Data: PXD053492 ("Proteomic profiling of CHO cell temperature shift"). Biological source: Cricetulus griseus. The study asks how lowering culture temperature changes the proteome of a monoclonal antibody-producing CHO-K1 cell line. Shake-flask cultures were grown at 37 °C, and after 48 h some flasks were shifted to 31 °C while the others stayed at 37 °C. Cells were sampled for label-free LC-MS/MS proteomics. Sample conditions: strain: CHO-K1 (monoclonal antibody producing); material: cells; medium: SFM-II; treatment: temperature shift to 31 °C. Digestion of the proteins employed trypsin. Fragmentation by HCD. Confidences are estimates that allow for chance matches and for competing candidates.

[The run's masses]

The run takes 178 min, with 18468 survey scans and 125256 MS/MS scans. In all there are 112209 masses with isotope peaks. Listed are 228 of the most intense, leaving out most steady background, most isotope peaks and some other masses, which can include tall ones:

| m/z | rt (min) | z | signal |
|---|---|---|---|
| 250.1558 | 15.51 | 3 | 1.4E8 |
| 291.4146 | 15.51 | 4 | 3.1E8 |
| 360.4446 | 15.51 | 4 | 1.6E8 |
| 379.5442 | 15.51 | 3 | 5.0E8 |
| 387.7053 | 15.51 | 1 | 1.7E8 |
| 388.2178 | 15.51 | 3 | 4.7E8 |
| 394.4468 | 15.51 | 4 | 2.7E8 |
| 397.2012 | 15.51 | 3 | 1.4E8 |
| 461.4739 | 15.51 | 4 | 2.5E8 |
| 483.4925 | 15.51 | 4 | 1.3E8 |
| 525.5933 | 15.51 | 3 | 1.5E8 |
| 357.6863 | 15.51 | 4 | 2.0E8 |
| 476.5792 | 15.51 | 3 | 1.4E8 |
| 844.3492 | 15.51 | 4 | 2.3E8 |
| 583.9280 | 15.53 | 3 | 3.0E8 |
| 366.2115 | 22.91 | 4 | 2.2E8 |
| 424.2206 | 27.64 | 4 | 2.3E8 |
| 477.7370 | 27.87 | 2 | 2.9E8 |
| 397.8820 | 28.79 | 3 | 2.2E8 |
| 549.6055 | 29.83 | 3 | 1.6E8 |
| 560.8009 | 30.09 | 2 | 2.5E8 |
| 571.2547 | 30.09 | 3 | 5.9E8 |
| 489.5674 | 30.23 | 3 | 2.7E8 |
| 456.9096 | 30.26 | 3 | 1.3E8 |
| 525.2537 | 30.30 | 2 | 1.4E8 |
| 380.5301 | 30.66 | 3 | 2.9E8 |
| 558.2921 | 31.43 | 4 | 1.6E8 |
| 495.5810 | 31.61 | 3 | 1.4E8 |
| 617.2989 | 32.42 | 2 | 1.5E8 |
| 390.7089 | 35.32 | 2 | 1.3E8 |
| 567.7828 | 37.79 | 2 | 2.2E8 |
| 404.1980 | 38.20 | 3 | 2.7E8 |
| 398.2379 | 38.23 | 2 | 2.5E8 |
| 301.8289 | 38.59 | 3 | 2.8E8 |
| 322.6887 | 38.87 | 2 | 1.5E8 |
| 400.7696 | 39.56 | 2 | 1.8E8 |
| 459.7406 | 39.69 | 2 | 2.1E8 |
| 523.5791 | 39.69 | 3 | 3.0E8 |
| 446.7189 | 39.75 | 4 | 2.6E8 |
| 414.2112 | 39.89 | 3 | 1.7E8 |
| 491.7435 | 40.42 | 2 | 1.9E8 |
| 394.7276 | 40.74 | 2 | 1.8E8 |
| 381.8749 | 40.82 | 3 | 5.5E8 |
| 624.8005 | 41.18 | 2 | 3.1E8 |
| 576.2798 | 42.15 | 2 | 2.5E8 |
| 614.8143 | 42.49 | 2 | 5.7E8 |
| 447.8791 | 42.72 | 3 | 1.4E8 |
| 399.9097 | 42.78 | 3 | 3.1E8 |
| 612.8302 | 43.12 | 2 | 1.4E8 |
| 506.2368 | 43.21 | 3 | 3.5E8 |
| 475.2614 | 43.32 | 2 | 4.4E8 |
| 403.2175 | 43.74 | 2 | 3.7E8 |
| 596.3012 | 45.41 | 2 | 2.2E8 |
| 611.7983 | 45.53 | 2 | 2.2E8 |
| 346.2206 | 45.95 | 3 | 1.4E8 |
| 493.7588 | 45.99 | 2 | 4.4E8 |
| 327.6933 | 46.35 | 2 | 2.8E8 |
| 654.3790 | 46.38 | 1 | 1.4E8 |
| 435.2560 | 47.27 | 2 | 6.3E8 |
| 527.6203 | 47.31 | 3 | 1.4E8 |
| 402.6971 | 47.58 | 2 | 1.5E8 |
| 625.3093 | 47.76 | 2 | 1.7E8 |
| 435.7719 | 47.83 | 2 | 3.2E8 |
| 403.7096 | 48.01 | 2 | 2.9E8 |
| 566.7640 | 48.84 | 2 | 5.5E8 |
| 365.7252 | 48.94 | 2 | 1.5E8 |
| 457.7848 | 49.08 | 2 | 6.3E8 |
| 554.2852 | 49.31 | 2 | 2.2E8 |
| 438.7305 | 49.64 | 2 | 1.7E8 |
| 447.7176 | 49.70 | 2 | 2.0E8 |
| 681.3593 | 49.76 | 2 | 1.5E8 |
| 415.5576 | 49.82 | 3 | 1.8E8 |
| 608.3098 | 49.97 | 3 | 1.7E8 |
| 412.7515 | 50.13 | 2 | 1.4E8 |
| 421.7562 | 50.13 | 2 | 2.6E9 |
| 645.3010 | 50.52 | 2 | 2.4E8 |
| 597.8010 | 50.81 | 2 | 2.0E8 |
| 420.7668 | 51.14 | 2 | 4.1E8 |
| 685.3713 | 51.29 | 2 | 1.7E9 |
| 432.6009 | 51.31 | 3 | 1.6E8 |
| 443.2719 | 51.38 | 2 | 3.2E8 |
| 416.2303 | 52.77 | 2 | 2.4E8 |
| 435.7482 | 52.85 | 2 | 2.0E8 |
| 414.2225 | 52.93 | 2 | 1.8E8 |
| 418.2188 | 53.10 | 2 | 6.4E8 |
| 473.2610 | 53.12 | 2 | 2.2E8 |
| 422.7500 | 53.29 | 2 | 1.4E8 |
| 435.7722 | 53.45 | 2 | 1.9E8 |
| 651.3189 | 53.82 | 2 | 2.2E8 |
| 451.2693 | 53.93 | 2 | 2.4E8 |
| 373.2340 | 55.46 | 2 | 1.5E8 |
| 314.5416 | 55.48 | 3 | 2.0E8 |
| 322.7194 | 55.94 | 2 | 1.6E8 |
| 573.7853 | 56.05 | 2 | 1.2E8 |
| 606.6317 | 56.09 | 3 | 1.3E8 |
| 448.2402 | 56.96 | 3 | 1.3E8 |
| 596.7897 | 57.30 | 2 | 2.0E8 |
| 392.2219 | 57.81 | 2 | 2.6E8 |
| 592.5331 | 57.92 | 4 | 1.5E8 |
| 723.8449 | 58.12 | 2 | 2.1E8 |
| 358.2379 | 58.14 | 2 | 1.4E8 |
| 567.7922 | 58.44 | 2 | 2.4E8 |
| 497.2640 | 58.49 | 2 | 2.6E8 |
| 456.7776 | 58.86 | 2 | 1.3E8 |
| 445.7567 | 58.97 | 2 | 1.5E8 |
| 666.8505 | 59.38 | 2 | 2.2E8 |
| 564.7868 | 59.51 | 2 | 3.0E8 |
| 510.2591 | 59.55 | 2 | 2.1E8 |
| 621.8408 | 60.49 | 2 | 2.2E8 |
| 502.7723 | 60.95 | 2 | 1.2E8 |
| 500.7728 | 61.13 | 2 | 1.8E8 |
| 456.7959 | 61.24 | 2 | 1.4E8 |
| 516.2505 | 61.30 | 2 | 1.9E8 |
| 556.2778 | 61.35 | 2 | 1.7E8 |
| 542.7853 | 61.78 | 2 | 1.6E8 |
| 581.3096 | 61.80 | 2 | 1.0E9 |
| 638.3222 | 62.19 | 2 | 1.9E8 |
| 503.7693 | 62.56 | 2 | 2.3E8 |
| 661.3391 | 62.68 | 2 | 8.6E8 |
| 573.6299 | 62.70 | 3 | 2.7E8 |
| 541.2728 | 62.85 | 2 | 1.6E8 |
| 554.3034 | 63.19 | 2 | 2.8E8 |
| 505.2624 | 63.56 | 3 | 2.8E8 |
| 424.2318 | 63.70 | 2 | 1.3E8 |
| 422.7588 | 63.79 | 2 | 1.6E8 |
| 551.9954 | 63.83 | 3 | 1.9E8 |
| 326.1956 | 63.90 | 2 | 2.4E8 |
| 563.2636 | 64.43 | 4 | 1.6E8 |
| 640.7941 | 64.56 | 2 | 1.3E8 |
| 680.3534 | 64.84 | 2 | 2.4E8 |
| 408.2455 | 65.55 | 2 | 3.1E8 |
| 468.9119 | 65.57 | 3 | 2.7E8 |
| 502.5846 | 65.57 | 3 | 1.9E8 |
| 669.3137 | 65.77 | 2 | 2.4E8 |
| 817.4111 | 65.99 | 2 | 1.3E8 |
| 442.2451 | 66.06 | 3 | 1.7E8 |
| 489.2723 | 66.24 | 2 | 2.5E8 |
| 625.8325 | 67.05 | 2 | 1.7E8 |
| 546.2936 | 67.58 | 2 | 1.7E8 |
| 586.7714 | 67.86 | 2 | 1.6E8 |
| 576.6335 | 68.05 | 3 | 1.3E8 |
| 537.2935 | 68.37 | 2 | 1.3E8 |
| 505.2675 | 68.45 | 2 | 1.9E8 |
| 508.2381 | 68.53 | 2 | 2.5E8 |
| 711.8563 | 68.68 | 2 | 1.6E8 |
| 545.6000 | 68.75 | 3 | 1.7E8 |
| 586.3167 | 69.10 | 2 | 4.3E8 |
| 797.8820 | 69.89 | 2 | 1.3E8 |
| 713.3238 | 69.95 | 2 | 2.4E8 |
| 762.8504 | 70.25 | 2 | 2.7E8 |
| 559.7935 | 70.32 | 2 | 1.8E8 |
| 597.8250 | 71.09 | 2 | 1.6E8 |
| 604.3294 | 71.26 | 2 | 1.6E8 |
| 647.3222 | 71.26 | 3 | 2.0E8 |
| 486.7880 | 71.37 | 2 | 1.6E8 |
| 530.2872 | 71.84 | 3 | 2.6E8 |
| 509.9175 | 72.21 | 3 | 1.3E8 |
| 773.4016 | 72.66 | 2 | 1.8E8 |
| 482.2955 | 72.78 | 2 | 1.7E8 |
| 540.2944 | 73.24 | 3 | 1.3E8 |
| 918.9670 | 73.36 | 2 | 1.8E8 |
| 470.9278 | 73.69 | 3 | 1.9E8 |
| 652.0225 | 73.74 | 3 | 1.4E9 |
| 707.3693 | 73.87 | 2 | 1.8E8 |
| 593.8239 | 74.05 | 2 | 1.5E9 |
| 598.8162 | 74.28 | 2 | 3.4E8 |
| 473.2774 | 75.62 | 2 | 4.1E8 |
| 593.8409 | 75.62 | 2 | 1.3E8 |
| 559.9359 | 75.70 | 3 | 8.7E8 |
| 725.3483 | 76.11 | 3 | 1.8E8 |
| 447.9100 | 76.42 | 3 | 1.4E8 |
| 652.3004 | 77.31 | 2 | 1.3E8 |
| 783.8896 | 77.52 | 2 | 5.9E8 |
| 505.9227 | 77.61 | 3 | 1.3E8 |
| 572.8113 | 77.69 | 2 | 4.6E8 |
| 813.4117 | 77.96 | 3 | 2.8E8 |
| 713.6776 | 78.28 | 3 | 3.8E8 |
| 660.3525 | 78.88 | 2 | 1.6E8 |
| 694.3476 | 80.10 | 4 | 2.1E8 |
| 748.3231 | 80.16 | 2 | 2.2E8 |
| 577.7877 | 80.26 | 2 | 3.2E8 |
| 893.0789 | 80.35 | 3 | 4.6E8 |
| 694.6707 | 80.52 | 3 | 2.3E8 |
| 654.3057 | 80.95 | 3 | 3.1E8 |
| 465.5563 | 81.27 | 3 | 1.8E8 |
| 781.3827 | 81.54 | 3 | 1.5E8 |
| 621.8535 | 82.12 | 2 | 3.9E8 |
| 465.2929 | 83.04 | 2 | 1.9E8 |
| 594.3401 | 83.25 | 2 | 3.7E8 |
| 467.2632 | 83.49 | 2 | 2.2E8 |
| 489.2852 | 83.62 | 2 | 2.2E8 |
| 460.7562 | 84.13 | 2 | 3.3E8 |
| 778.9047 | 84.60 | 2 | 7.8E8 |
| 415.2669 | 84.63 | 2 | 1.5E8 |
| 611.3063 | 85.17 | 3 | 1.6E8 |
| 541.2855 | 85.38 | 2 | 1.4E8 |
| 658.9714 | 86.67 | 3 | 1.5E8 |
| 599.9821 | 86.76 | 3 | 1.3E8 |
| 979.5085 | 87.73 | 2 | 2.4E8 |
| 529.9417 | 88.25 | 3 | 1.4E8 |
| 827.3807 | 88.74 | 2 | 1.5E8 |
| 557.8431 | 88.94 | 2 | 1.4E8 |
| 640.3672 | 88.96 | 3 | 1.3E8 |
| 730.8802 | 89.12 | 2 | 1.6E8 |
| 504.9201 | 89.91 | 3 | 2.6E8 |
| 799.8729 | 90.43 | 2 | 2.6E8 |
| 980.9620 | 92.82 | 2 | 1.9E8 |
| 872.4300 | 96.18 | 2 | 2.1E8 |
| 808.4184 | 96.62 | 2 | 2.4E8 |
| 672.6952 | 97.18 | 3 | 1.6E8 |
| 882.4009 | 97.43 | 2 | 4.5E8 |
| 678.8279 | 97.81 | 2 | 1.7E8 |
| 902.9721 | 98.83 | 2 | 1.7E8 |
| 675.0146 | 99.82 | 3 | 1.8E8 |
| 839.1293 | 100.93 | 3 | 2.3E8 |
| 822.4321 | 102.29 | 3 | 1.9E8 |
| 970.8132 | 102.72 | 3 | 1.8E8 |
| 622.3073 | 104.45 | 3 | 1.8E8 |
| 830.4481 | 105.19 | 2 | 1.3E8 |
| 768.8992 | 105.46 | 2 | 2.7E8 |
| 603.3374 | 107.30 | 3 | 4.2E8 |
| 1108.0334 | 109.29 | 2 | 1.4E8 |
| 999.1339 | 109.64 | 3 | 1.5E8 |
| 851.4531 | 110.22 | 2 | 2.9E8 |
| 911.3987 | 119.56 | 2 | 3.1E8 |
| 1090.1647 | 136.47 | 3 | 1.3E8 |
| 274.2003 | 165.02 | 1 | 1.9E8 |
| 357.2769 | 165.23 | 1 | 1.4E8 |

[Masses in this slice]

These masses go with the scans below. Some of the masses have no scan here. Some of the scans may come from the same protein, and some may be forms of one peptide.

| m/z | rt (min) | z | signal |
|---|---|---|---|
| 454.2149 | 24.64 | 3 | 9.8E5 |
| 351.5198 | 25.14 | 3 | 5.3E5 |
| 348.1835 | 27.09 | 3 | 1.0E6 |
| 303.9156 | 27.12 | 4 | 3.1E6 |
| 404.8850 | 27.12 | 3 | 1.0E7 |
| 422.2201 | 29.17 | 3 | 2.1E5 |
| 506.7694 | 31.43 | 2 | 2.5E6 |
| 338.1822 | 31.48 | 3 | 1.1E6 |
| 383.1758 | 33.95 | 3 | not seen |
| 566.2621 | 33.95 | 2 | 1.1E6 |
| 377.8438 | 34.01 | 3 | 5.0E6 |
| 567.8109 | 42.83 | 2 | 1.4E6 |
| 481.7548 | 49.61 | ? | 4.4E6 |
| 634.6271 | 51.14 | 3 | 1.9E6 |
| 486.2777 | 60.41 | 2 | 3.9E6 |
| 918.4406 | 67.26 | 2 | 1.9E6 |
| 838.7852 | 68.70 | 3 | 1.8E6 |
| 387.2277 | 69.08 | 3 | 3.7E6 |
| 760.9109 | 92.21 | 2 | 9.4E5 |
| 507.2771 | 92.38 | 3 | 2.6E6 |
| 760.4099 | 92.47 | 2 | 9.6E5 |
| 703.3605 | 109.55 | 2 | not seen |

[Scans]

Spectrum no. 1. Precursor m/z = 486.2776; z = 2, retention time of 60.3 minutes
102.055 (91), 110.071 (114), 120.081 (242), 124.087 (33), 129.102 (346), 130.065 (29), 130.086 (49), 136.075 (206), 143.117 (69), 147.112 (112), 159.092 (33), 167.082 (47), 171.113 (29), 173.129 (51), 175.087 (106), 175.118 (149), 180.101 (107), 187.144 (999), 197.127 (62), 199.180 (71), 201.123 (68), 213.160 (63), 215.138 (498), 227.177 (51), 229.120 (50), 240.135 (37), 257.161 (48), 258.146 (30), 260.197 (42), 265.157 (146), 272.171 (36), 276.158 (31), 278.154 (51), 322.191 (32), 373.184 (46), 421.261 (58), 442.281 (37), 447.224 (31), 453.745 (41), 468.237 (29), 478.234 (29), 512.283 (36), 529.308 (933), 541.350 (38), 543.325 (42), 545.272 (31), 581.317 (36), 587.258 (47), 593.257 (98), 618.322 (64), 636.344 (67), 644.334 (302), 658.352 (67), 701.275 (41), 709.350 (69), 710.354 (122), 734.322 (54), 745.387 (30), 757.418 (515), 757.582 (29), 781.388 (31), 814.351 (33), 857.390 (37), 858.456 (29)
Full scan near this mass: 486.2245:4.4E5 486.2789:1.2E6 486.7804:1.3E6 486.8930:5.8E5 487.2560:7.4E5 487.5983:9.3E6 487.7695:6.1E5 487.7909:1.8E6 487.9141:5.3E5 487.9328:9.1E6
Peaks accounted for:
y1 175.118
y2 272.171
y5 543.325
y6 658.352
y7 757.418
b2 215.138
b2-18 197.127
a2 187.144
First choice: ITVDIGTPR, 0.95
Protein: Beta-1,4-galactosyltransferase (beta4GalT-1, Q99PC2)

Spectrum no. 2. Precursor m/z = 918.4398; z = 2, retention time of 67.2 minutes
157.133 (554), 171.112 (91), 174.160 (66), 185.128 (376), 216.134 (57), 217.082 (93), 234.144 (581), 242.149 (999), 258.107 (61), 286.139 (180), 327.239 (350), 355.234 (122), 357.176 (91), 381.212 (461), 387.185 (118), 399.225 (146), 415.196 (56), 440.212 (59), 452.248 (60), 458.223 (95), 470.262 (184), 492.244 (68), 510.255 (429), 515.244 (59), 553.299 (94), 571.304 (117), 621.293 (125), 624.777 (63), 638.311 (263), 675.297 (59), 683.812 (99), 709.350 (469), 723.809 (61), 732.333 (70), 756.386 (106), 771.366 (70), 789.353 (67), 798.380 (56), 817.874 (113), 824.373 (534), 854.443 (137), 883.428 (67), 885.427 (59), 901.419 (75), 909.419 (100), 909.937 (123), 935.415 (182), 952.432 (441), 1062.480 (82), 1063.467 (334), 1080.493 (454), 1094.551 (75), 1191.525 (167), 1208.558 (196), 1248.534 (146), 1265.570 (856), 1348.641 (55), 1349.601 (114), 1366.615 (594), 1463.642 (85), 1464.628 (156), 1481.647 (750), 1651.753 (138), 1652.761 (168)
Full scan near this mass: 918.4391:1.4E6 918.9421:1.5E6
Peaks accounted for:
y2 234.144
y3 381.212
y4 510.255
y5 638.311
y6 709.350
y7 824.373
y8 952.432
y9 1080.493
y10 1208.558
y11 1265.570
y12 1366.615
y12^2+ 683.812
y13 1481.647
y15 1651.753
b2 185.128
b3 242.149
b4 355.234
b5 470.262
b6 571.304
b8 756.386
y2-18 216.134
y4-18 492.244
y5-17 621.293
y8-17 935.415
y9-18 1062.480
y9-17 1063.467
y10-17 1191.525
y11-17 1248.534
y11-17^2+ 624.777
y12-17 1349.601
y12-17^2+ 675.297
y13-18 1463.642
y13-17 1464.628
y14-17^2+ 789.353
y15-17^2+ 817.874
b5-18 452.248
b6-18 553.299
a2 157.133
a4 327.239
int LG 171.112
int DT 217.082
int QE 258.107
int GLD 286.139
int GLDT 387.185
int LGLD 399.225
y15 isotope 1652.761
First choice: ALGLDTGQQQDAQEFSK, 0.99
Protein: Ubiquitin carboxyl-terminal hydrolase 48 (Usp48, A0A8C2MRB8)

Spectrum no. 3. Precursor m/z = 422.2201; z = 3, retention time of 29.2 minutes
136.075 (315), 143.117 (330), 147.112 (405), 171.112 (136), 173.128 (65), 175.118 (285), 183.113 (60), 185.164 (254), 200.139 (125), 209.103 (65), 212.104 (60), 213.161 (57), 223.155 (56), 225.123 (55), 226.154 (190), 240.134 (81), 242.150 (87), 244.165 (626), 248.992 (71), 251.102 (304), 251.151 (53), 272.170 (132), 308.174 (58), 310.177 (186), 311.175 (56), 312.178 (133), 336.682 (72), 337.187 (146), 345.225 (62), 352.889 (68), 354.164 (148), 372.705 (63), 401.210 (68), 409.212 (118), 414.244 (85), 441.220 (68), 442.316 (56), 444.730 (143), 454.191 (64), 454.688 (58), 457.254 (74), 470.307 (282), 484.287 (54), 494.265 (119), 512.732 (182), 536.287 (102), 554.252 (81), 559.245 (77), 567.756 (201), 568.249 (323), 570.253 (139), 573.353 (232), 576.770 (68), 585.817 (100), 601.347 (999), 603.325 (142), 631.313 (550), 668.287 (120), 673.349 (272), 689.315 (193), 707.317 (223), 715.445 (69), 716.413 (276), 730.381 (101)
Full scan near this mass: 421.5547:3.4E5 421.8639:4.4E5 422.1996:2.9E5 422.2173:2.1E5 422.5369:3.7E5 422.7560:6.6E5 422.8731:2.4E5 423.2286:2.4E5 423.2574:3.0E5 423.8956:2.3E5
Peaks accounted for:
y1 147.112
y2 310.177
y4 554.252
y5 668.287
b4 484.287
immonium Y 136.075
First choice: LKNQLNEDYK, 0.90
Protein: Ubiquitin carboxyl-terminal hydrolase 48 (Usp48, A0A8C2MRB8)

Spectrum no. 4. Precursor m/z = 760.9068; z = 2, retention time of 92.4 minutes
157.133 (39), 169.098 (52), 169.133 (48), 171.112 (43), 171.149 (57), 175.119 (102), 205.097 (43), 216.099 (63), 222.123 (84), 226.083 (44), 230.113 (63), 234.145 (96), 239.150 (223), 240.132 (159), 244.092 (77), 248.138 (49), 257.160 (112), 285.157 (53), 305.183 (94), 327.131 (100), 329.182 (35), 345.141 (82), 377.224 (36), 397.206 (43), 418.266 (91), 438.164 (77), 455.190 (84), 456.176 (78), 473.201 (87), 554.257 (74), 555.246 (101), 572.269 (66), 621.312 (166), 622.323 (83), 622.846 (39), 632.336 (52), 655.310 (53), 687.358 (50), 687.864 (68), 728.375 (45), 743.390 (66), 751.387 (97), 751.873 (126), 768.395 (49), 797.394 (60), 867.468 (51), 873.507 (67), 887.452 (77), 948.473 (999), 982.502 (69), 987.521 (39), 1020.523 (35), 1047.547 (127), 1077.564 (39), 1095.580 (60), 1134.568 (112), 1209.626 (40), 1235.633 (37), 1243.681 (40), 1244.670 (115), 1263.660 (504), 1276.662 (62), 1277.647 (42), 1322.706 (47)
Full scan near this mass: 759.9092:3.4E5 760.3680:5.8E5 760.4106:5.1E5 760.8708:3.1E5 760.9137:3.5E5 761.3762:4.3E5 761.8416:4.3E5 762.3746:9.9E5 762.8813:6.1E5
Peaks accounted for:
y3 377.224
y5 655.310
y6 768.395
y7 867.468
y8 982.502
y9 1095.580
y11 1263.660
y11^2+ 632.336
b2 257.160
b12^2+ 687.358
y9-18 1077.564
y12-17^2+ 687.864
b2-18 239.150
b2-17 240.132
int PALD 397.206
First choice: KQPALDVLYDVMK with an M+1 precursor, 0.90
Protein: Eukaryotic translation initiation factor 3 subunit A (Eif3a, A0A8C2LEX6)

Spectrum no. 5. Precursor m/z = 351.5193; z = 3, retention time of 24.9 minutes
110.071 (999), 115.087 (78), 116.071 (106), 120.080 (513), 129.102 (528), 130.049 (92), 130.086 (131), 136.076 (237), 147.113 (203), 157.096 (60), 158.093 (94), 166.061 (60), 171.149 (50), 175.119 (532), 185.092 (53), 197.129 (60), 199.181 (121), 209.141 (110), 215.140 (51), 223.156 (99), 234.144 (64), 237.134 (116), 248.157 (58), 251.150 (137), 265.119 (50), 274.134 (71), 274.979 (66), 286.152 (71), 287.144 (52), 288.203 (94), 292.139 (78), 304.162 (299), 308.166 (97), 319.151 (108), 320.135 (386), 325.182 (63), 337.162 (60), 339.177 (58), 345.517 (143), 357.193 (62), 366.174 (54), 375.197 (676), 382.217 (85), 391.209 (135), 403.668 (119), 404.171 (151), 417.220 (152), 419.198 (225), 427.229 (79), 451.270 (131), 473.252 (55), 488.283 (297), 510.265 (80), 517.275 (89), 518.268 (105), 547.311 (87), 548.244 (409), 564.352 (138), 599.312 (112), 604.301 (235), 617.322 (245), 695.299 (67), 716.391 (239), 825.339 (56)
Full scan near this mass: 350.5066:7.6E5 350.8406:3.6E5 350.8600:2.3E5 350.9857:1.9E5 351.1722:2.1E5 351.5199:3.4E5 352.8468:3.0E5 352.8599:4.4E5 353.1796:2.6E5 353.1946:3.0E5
Peaks accounted for:
y1 175.119
y2 304.162
y3 375.197
y4 488.283
y5 617.322
y6 716.391
y7^2+ 427.229
b3 337.162
y1-17 158.093
y2-18 286.152
y5-18 599.312
b3-18 319.151
b3-17 320.135
b4-17 419.198
b5-17 548.244
b5-18^2+ 274.134
p-18^3+ 345.517
int HV-28 209.141
int HV 237.134
int HVE 366.174
immonium H 110.071
First choice: QAHVELAER, 0.99
Protein: DNA polymerase (Pold1, A0A8C2LHP4)

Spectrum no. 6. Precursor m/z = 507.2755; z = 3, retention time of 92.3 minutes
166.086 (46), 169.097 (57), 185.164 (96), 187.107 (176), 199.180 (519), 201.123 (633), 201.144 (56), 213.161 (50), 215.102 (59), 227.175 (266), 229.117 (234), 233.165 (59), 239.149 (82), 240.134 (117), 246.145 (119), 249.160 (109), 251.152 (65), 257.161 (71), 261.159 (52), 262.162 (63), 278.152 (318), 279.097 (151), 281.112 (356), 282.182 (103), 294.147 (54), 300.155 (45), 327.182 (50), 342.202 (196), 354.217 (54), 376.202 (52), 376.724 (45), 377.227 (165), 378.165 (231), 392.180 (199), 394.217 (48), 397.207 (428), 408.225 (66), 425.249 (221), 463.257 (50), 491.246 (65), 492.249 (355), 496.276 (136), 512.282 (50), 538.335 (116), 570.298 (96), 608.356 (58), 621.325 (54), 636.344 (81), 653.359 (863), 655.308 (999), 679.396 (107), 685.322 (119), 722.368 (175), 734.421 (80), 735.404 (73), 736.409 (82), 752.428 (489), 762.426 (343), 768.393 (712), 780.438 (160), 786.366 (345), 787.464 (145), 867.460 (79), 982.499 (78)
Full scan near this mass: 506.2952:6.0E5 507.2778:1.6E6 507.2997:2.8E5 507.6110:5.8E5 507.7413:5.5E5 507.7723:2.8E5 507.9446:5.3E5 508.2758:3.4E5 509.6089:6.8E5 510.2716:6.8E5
Peaks accounted for:
y2 278.152
y3 377.227
y4 492.249
y5 655.308
y6 768.393
y7 867.460
y8 982.499
b2 257.161
b3 354.217
b4 425.249
b5 538.335
b6 653.359
b6^2+ 327.182
b7 752.428
b7^2+ 376.724
b2-18 239.149
b2-17 240.134
b3-17^2+ 169.097
b4-17 408.225
b5-17^2+ 261.159
b6-17 636.344
b7-18 734.421
b7-17 735.404
int VL-28 185.164
int DV-28 187.107
int LD-28 201.123
int VL 213.161
int DV 215.102
int LD 229.117
int YD 279.097
int PAL 282.182
int ALD 300.155
int YDV 378.165
int LYD 392.180
int PALD 397.207
int DVLY 491.246
int PALDV 496.276
First choice: KQPALDVLYDVMK, 0.99
Protein: Eukaryotic translation initiation factor 3 subunit A (Eif3a, A0A8C2LEX6)

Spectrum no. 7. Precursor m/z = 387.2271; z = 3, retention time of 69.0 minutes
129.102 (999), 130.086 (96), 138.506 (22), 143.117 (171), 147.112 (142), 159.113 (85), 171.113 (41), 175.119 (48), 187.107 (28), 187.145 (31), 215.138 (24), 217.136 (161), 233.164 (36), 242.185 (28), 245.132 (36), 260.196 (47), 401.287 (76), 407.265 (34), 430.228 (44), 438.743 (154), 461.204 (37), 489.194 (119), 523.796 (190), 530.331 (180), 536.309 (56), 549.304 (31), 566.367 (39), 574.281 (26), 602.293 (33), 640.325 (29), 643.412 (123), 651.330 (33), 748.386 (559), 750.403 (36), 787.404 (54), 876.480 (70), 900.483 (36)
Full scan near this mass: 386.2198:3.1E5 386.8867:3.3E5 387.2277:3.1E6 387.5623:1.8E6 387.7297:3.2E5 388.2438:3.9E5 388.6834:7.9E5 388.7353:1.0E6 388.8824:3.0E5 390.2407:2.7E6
Peaks accounted for:
y1 147.112
y2 260.196
y3 407.265
y4 536.309
y5 651.330
y6 748.386
y7 876.480
y7^2+ 438.743
y9^2+ 523.796
b2 171.113
b8 900.483
y1-18 129.102
y1-17 130.086
y2-18 242.185
y7-17^2+ 430.228
a2 143.117
int PDEF 489.194
First choice: LGLKPDEFIK, 0.99
Protein: DNA polymerase (Pold1, A0A8C2LHP4)

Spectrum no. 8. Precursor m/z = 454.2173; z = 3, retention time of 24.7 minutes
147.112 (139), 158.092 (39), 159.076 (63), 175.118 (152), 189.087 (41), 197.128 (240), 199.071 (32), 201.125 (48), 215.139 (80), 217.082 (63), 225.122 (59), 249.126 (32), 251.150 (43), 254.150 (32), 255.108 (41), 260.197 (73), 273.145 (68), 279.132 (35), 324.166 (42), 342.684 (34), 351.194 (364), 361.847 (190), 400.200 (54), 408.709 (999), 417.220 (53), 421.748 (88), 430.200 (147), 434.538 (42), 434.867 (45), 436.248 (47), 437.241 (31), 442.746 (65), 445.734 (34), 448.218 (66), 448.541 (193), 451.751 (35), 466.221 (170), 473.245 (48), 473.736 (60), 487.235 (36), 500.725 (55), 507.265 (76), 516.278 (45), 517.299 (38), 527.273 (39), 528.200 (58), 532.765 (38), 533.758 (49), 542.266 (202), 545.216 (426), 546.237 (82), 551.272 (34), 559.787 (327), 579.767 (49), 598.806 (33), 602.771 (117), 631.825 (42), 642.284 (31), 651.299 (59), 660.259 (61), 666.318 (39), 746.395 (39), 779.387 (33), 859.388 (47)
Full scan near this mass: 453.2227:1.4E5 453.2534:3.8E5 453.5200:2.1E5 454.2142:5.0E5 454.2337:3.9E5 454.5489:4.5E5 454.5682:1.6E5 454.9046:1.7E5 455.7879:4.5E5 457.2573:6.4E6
Peaks accounted for:
y1 175.118
y4^2+ 273.145
y5^2+ 351.194
y6^2+ 408.709
y7^2+ 466.221
y10^2+ 602.771
b3^2+ 158.092
b4 430.200
b6 660.259
b9^2+ 500.725
y4-18 527.273
y5-17^2+ 342.684
y6-17^2+ 400.200
b5-17 528.200
p-17^3+ 448.541
int GT 159.076
int TD-28 189.087
int TD-18 199.071
int TD 217.082
First choice: RGTDDDRPSWR, 0.99
Protein: Eukaryotic translation initiation factor 3 subunit A (Eif3a, A0A8C2LEX6)

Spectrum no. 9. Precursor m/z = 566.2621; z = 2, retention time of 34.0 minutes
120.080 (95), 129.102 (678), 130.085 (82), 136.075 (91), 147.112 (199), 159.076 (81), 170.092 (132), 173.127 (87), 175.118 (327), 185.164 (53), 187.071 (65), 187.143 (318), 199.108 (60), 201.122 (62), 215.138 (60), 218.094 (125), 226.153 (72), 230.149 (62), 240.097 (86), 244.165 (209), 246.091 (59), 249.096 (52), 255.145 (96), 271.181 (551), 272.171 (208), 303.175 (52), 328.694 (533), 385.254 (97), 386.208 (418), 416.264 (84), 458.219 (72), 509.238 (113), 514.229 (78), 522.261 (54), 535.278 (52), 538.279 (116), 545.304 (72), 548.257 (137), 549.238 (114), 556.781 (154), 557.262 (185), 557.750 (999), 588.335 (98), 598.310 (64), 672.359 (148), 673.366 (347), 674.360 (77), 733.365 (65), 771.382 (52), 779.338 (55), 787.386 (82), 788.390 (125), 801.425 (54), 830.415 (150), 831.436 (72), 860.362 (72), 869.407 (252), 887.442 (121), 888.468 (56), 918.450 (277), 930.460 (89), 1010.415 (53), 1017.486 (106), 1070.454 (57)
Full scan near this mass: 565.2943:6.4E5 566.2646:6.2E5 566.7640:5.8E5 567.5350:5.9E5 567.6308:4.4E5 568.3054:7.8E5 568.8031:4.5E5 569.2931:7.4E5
Peaks accounted for:
y1 175.118
y2 272.171
y3 385.254
y4^2+ 271.181
y5^2+ 328.694
y6^2+ 386.208
y8^2+ 509.238
b2 246.091
b7 860.362
y2-17 255.145
y7-17 869.407
a2 218.094
p-18^2+ 557.262
p-17^2+ 557.750
First choice: NMDDDRIPR, 0.99
Protein: Eukaryotic translation initiation factor 3 subunit A (Eif3a, A0A8C2LEX6)

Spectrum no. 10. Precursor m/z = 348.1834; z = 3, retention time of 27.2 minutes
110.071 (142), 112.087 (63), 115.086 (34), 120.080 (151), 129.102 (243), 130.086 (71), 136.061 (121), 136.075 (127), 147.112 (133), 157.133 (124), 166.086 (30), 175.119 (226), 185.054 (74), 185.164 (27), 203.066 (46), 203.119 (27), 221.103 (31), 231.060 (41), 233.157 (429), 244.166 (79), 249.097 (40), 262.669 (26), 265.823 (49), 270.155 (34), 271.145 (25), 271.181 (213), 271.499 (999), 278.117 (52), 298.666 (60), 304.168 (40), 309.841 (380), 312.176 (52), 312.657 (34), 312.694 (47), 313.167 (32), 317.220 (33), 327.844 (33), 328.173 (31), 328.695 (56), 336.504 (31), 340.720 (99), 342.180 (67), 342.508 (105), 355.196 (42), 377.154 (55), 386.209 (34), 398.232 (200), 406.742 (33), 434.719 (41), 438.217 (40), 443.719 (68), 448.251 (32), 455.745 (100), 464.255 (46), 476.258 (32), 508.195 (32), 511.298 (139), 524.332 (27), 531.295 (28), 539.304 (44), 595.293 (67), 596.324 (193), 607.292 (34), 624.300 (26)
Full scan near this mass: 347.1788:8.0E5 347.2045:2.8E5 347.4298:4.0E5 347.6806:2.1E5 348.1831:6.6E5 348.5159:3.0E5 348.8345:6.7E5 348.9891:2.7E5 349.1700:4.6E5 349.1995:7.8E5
Peaks accounted for:
y1 175.119
y4^2+ 271.181
y5^3+ 233.157
y6^2+ 406.742
y6^3+ 271.499
y7^2+ 464.255
y7^3+ 309.841
b2 231.060
b7^2+ 434.719
y4-17 524.332
y4-17^2+ 262.669
y5-17^2+ 340.720
y6-17^2+ 398.232
y7-17^2+ 455.745
a2 203.066
p-18^3+ 342.180
p-17^3+ 342.508
immonium R-17 112.087
First choice: DDDRIPRR, 0.90
Protein: Eukaryotic translation initiation factor 3 subunit A (Eif3a, A0A8C2LEX6)

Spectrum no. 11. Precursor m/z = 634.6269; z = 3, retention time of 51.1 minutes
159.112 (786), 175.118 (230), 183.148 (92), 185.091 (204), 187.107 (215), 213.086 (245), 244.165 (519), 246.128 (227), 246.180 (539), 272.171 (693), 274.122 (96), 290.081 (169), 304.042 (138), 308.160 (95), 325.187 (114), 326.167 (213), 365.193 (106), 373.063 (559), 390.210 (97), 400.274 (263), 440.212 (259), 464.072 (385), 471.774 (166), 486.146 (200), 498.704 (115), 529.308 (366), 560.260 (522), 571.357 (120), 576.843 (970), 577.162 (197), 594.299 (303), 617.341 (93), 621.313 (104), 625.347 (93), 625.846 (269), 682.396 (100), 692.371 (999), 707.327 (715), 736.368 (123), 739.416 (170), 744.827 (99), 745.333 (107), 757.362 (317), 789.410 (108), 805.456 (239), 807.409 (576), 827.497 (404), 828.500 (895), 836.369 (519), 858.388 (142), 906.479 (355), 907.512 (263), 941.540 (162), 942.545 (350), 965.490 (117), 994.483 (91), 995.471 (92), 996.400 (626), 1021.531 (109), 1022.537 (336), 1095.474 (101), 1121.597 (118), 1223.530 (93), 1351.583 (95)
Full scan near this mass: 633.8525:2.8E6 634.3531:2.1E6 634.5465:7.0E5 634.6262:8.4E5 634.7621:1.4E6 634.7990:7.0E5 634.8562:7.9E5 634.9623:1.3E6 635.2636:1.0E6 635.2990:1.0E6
Peaks accounted for:
y1 175.118
y2 272.171
y4 560.260
y5 707.327
y6 836.369
y7 996.400
y7^2+ 498.704
y8 1095.474
y10 1223.530
y11 1351.583
y12^2+ 744.827
y14^2+ 858.388
b2 187.107
b7 736.368
b8 807.409
b9 906.479
a2 159.112
int INH 365.193
y12^2+ isotope 745.333
First choice: SVINHQGAVC[Carbamidomethyl]EFC[Carbamidomethyl]QPR, 0.99
Protein: DNA polymerase (Pold1, A0A8C2LHP4)
Looks chimeric with: DPLNPIKQDVK, 2+, precursor 633.85. Ions: b2 213.086, y2 246.180, b3 326.167, b4 440.212, y7 827.497, y8 941.540, b9 1021.531

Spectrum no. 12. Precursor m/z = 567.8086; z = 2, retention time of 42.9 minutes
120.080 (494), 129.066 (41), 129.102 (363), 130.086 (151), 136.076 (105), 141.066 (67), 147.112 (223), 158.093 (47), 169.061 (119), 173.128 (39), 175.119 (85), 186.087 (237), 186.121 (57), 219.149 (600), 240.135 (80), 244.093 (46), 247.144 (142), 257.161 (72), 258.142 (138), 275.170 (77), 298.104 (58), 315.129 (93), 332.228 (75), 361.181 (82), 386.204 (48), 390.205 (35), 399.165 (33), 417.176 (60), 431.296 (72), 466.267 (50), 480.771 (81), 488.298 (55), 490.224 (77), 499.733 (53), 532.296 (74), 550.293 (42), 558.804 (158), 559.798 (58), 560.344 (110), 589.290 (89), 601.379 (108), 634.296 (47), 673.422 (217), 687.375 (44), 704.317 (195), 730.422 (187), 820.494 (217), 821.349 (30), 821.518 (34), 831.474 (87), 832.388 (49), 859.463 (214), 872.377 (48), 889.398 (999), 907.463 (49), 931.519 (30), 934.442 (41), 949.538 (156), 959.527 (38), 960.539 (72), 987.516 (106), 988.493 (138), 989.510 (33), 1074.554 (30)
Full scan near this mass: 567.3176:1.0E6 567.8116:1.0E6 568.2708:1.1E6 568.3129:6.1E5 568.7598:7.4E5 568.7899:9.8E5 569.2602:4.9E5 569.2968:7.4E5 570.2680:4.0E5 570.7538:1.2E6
Peaks accounted for:
y1 147.112
y3 332.228
y4 431.296
y5 560.344
y6 673.422
y7 820.494
y8 949.538
y9^2+ 532.296
b2 186.087
b3 315.129
b6 704.317
b9 988.493
y1-18 129.102
y1-17 130.086
y8-18 931.519
y8-18^2+ 466.267
b2-17 169.061
b3-17 298.104
a2 158.093
p-18^2+ 558.804
immonium F 120.080
First choice: ANEFLEVGKK, 0.99
Protein: Eukaryotic translation initiation factor 3 subunit A (Eif3a, A0A8C2LEX6)
Looks chimeric with: FVGQDVEGER, 2+, precursor 568.27. Ions: y1 175.119, b2 247.144, y3 361.181, y4 490.224, y5 589.290, y8 889.398

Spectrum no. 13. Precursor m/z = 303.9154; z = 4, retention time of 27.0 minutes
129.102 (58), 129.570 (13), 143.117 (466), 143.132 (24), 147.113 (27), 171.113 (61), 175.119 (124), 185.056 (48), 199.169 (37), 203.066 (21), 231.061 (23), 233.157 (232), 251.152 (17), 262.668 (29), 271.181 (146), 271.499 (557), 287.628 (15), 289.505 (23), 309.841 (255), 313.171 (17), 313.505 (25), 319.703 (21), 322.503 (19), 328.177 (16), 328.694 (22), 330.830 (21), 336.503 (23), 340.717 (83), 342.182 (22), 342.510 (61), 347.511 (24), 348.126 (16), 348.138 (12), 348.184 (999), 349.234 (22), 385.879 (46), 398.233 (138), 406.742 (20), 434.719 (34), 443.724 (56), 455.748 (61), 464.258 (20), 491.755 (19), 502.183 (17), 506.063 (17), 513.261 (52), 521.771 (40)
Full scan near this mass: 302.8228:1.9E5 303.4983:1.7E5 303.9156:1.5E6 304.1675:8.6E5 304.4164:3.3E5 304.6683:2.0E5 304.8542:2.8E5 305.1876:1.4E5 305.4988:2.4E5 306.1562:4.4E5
Peaks accounted for:
y1 175.119
y4^2+ 271.181
y5^2+ 349.234
y5^3+ 233.157
y6^2+ 406.742
y6^3+ 271.499
y7^2+ 464.258
y7^3+ 309.841
y8^2+ 521.771
y8^3+ 348.184
y9^3+ 385.879
b2 171.113
y4-17^2+ 262.668
y5-17^2+ 340.717
y6-17^2+ 398.233
y7-17^2+ 455.748
y8-17^2+ 513.261
a2 143.117
int DD-28 203.066
int DD 231.061
First choice: GLDDDRPLRR, 0.99
Protein: Eukaryotic translation initiation factor 3 subunit A (Eif3a, A0A8C2LEX6)

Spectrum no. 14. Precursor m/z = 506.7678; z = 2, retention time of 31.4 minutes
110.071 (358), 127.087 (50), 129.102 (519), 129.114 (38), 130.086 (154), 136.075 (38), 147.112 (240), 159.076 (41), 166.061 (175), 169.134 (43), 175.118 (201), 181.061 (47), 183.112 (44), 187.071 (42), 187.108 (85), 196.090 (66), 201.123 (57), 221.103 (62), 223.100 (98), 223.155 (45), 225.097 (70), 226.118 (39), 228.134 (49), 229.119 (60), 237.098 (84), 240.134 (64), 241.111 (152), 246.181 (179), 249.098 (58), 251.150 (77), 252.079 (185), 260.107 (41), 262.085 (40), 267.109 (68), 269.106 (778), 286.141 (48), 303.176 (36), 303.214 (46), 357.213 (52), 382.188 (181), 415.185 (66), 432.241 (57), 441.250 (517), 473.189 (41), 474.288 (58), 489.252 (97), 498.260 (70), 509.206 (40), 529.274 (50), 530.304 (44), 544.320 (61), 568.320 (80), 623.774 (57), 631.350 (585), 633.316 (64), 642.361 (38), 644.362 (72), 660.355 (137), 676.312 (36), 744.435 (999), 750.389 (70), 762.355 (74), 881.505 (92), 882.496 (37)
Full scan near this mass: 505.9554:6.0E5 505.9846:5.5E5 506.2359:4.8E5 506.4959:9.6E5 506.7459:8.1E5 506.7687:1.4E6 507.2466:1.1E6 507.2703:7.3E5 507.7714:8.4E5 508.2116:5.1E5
Peaks accounted for:
y1 175.118
y2 303.176
y4 544.320
y5 631.350
y6 744.435
y7^2+ 441.250
b2 269.106
b3 382.188
y7-18^2+ 432.241
a2 241.111
p-17^2+ 498.260
int LS-18 183.112
int LS 201.123
int HL-28 223.155
int HL 251.150
immonium H 110.071
immonium R 129.114
First choice: MHLSQIQR, 0.99
Protein: Eukaryotic translation initiation factor 3 subunit A (Eif3a, A0A8C2LEX6)

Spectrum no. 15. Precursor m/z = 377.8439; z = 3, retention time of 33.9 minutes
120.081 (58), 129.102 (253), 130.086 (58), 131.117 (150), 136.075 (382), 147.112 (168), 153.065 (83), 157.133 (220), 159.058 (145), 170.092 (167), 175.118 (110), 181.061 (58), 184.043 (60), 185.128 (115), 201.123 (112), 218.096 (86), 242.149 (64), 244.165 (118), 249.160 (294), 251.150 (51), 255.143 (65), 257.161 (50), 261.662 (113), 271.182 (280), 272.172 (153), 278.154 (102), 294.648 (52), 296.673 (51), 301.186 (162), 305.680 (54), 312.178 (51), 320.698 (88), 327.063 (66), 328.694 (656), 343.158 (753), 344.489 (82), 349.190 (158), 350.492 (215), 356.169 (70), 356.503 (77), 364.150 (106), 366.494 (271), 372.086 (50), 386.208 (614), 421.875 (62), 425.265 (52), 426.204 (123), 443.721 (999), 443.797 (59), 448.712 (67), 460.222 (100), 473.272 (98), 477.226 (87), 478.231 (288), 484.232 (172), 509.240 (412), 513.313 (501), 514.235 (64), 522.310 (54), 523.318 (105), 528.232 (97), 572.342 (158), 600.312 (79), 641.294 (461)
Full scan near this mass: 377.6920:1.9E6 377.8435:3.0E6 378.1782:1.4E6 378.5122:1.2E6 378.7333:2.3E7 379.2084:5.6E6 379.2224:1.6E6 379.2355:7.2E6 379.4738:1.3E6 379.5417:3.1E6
The same neutral mass as scan 9, at another charge and at about the same time. Shared peaks include that scan's y1, y2, y4^2+, y5^2+, y6^2+ and y8^2+.
Peaks accounted for:
y1 175.118
y2 272.172
y4^2+ 271.182
y5^2+ 328.694
y6^2+ 386.208
y7^2+ 443.721
y8^2+ 509.240
y2-17 255.143
a2 218.096
First choice: NMDDDRIPR, 0.99
Protein: Eukaryotic translation initiation factor 3 subunit A (Eif3a, A0A8C2LEX6)

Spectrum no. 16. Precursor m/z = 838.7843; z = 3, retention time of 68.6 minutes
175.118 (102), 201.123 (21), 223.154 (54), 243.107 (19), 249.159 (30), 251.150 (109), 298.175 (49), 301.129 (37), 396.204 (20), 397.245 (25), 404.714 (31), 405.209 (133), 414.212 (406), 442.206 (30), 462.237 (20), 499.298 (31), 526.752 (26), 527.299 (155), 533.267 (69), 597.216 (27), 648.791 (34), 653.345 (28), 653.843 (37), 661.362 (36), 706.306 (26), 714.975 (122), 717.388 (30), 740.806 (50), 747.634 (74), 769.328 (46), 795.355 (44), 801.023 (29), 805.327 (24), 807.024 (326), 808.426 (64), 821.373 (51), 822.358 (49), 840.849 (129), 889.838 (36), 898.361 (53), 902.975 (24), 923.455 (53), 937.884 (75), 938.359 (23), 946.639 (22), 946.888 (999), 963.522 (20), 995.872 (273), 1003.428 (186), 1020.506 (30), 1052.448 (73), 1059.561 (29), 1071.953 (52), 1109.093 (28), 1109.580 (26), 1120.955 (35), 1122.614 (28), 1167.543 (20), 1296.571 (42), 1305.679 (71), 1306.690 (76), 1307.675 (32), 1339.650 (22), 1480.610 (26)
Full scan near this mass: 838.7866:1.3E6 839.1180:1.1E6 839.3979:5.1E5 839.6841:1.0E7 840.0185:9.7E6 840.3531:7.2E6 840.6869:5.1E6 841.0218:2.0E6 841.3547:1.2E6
Peaks accounted for:
y7 717.388
y13 1305.679
y13^2+ 653.345
b3 298.175
b4 397.245
b10-18 963.522
y13^2+ isotope 653.843
y13 isotope 1306.690
First choice: TPVVQNAASIVQPSPAHVGQQGLSK with an M+1 precursor, 0.15; TPVVQNAASIVQ[Deamidated]PSPAHVGQQGLSK, 0.10
Protein: Transcriptional repressor beta isoform 1 (H671_1g1482, A0A061ILZ3), if the peptide is right

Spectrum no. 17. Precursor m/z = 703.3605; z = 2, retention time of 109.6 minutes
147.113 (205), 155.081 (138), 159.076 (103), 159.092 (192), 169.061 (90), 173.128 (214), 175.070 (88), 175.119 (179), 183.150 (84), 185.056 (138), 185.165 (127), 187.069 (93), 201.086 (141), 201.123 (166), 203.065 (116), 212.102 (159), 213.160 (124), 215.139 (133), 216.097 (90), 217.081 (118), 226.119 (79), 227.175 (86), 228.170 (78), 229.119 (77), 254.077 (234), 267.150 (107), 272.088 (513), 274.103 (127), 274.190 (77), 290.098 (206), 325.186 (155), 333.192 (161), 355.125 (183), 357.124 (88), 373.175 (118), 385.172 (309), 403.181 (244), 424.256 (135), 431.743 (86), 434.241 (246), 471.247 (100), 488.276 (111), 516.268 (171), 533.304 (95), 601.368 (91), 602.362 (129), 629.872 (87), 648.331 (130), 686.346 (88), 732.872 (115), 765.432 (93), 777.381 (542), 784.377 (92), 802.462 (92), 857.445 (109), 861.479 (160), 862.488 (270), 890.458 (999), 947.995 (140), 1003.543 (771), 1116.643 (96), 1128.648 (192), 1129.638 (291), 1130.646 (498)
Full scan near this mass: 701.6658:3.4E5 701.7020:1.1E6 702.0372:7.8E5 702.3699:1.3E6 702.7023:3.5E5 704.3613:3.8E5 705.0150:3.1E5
Peaks accounted for:
y1 147.113
y2 333.192
y3 434.241
y4 533.304
y5 648.331
y6 777.381
y7 890.458
y8 1003.543
y9 1116.643
b2 203.065
b3 290.098
b4 403.181
b5 516.268
b2-18 185.056
b3-18 272.088
b4-18 385.172
a2 175.070
int SL-28 173.128
int SL 201.123
int LL 227.175
int LLED 471.247
immonium W 159.092
First choice: DSSLLLEDVTWK, 0.99
Protein: Pyruvate dehydrogenase phosphatase regulatory subunit, mitochondrial (Pdpr, G3I367)

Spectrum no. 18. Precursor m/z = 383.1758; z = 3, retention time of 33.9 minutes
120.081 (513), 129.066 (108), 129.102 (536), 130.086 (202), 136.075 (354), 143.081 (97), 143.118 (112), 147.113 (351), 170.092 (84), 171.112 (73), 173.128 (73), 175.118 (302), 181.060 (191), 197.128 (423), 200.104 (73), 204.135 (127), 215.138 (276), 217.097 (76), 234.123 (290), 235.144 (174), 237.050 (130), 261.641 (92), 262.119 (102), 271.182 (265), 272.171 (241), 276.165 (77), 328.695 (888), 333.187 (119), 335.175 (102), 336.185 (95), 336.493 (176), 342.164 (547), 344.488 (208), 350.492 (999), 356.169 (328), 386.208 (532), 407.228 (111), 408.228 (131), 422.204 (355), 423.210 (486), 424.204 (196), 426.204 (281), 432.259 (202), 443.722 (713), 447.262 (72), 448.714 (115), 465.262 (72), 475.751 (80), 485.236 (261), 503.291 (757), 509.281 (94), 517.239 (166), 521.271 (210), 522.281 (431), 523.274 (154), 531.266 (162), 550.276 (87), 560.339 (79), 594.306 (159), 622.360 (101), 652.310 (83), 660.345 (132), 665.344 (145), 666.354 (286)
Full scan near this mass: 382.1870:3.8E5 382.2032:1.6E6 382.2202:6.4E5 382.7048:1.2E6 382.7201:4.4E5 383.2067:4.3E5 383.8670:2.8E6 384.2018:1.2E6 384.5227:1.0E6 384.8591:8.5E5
Relative to scan 15, the neutral mass is about 16.00 Da heavier. Recurring here: scan 15's y1, y2, y4^2+, y5^2+, y6^2+ and y7^2+. Moved by the same mass, divided by the ion's charge: scan 15's y8^2+ to 517.239.
Peaks accounted for:
y1 175.118
y2 272.171
y4^2+ 271.182
y5^2+ 328.695
y6^2+ 386.208
y7^2+ 443.722
y8^2+ 517.239
First choice: NM[Oxidation]DDDRIPR, 0.99
Protein: Eukaryotic translation initiation factor 3 subunit A (Eif3a, A0A8C2LEX6)

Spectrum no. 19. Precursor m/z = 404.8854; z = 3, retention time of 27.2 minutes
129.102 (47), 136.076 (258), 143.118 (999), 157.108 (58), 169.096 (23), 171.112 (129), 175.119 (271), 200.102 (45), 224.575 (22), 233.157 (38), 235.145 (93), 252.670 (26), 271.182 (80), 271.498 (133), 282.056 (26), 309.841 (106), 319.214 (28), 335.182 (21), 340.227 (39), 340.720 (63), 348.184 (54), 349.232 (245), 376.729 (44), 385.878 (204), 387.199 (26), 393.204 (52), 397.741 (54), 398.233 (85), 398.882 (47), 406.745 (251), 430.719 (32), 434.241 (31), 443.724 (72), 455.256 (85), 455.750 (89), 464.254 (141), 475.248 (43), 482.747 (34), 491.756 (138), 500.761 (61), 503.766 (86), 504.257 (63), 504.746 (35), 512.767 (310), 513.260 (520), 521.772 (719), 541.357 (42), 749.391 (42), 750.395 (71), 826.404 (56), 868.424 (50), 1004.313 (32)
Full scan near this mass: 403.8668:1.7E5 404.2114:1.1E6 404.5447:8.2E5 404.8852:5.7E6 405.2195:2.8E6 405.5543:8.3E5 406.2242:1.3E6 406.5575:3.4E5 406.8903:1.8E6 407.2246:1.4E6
Same neutral mass as scan 13, at another charge and at about the same time. The peaks in common include that scan's y1, y4^2+, y5^2+, y6^2+, y7^3+, y8^2+, y8^3+ and y9^3+.
Peaks accounted for:
y1 175.119
y4 541.357
y4^2+ 271.182
y5^2+ 349.232
y6^2+ 406.745
y7^3+ 309.841
y8^2+ 521.772
y8^3+ 348.184
y9^3+ 385.878
b2 171.112
y1-18 157.108
y5-17^2+ 340.720
y6-18^2+ 397.741
y6-17^2+ 398.233
y7-18^2+ 455.256
y7-17^2+ 455.750
y8-18^2+ 512.767
y8-17^2+ 513.260
a2 143.118
p-18^3+ 398.882
First choice: GLDDDRPLRR, 0.99
Protein: Eukaryotic translation initiation factor 3 subunit A (Eif3a, A0A8C2LEX6)

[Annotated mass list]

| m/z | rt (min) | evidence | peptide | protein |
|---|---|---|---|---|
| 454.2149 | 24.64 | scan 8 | RGTDDDRPSWR | Eif3a |
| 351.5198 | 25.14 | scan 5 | QAHVELAER | Pold1 |
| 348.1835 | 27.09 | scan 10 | DDDRIPRR | Eif3a |
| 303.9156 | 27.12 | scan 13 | GLDDDRPLRR | Eif3a |
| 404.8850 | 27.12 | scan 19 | GLDDDRPLRR | Eif3a |
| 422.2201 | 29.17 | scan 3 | LKNQLNEDYK | Usp48 |
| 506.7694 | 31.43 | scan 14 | MHLSQIQR | Eif3a |
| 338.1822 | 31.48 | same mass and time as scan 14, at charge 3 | MHLSQIQR | Eif3a |
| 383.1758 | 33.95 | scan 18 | NM[Oxidation]DDDRIPR | Eif3a |
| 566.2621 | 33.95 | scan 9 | NMDDDRIPR | Eif3a |
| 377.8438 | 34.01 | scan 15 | NMDDDRIPR | Eif3a |
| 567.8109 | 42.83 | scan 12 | ANEFLEVGKK | Eif3a |
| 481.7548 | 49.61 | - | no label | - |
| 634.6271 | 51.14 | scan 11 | SVINHQGAVC[Carbamidomethyl]EFC[Carbamidomethyl]QPR | Pold1 |
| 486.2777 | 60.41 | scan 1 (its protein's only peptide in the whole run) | ITVDIGTPR | beta4GalT-1 (rests on one peptide) |
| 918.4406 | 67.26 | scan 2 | ALGLDTGQQQDAQEFSK | Usp48 |
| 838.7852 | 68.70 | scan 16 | TPVVQNAASIVQPSPAHVGQQGLSK with an M+1 precursor (only a guess) | Transcriptional repressor beta isoform 1 (A0A061ILZ3), if the peptide is right |
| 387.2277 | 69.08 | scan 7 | LGLKPDEFIK | Pold1 |
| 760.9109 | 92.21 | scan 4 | KQPALDVLYDVMK with an M+1 precursor | Eif3a |
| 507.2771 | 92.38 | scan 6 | KQPALDVLYDVMK | Eif3a |
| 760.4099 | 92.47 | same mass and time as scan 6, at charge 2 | KQPALDVLYDVMK | Eif3a |
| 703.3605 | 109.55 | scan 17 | DSSLLLEDVTWK | Pdpr |

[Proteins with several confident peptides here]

- Scans 2 and 3: 2 peptides of Ubiquitin carboxyl-terminal hydrolase 48 (Usp48, A0A8C2MRB8). These scans cover residues 199-215 and 595-604 of its 1082 residues.
- Scans 4, 6, 8, 9, 10, 12, 13, 14, 15, 18 and 19: 7 peptides of Eukaryotic translation initiation factor 3 subunit A (Eif3a, A0A8C2LEX6). These scans cover residues 15-36, 203-210, 953-960, 980-990, 1021-1030 and 1132-1140 of its 1361 residues.
- Scans 5, 7 and 11: 3 peptides of DNA polymerase (Pold1, A0A8C2LHP4). These scans cover residues 626-635, 894-902 and 1013-1028 of its 1103 residues.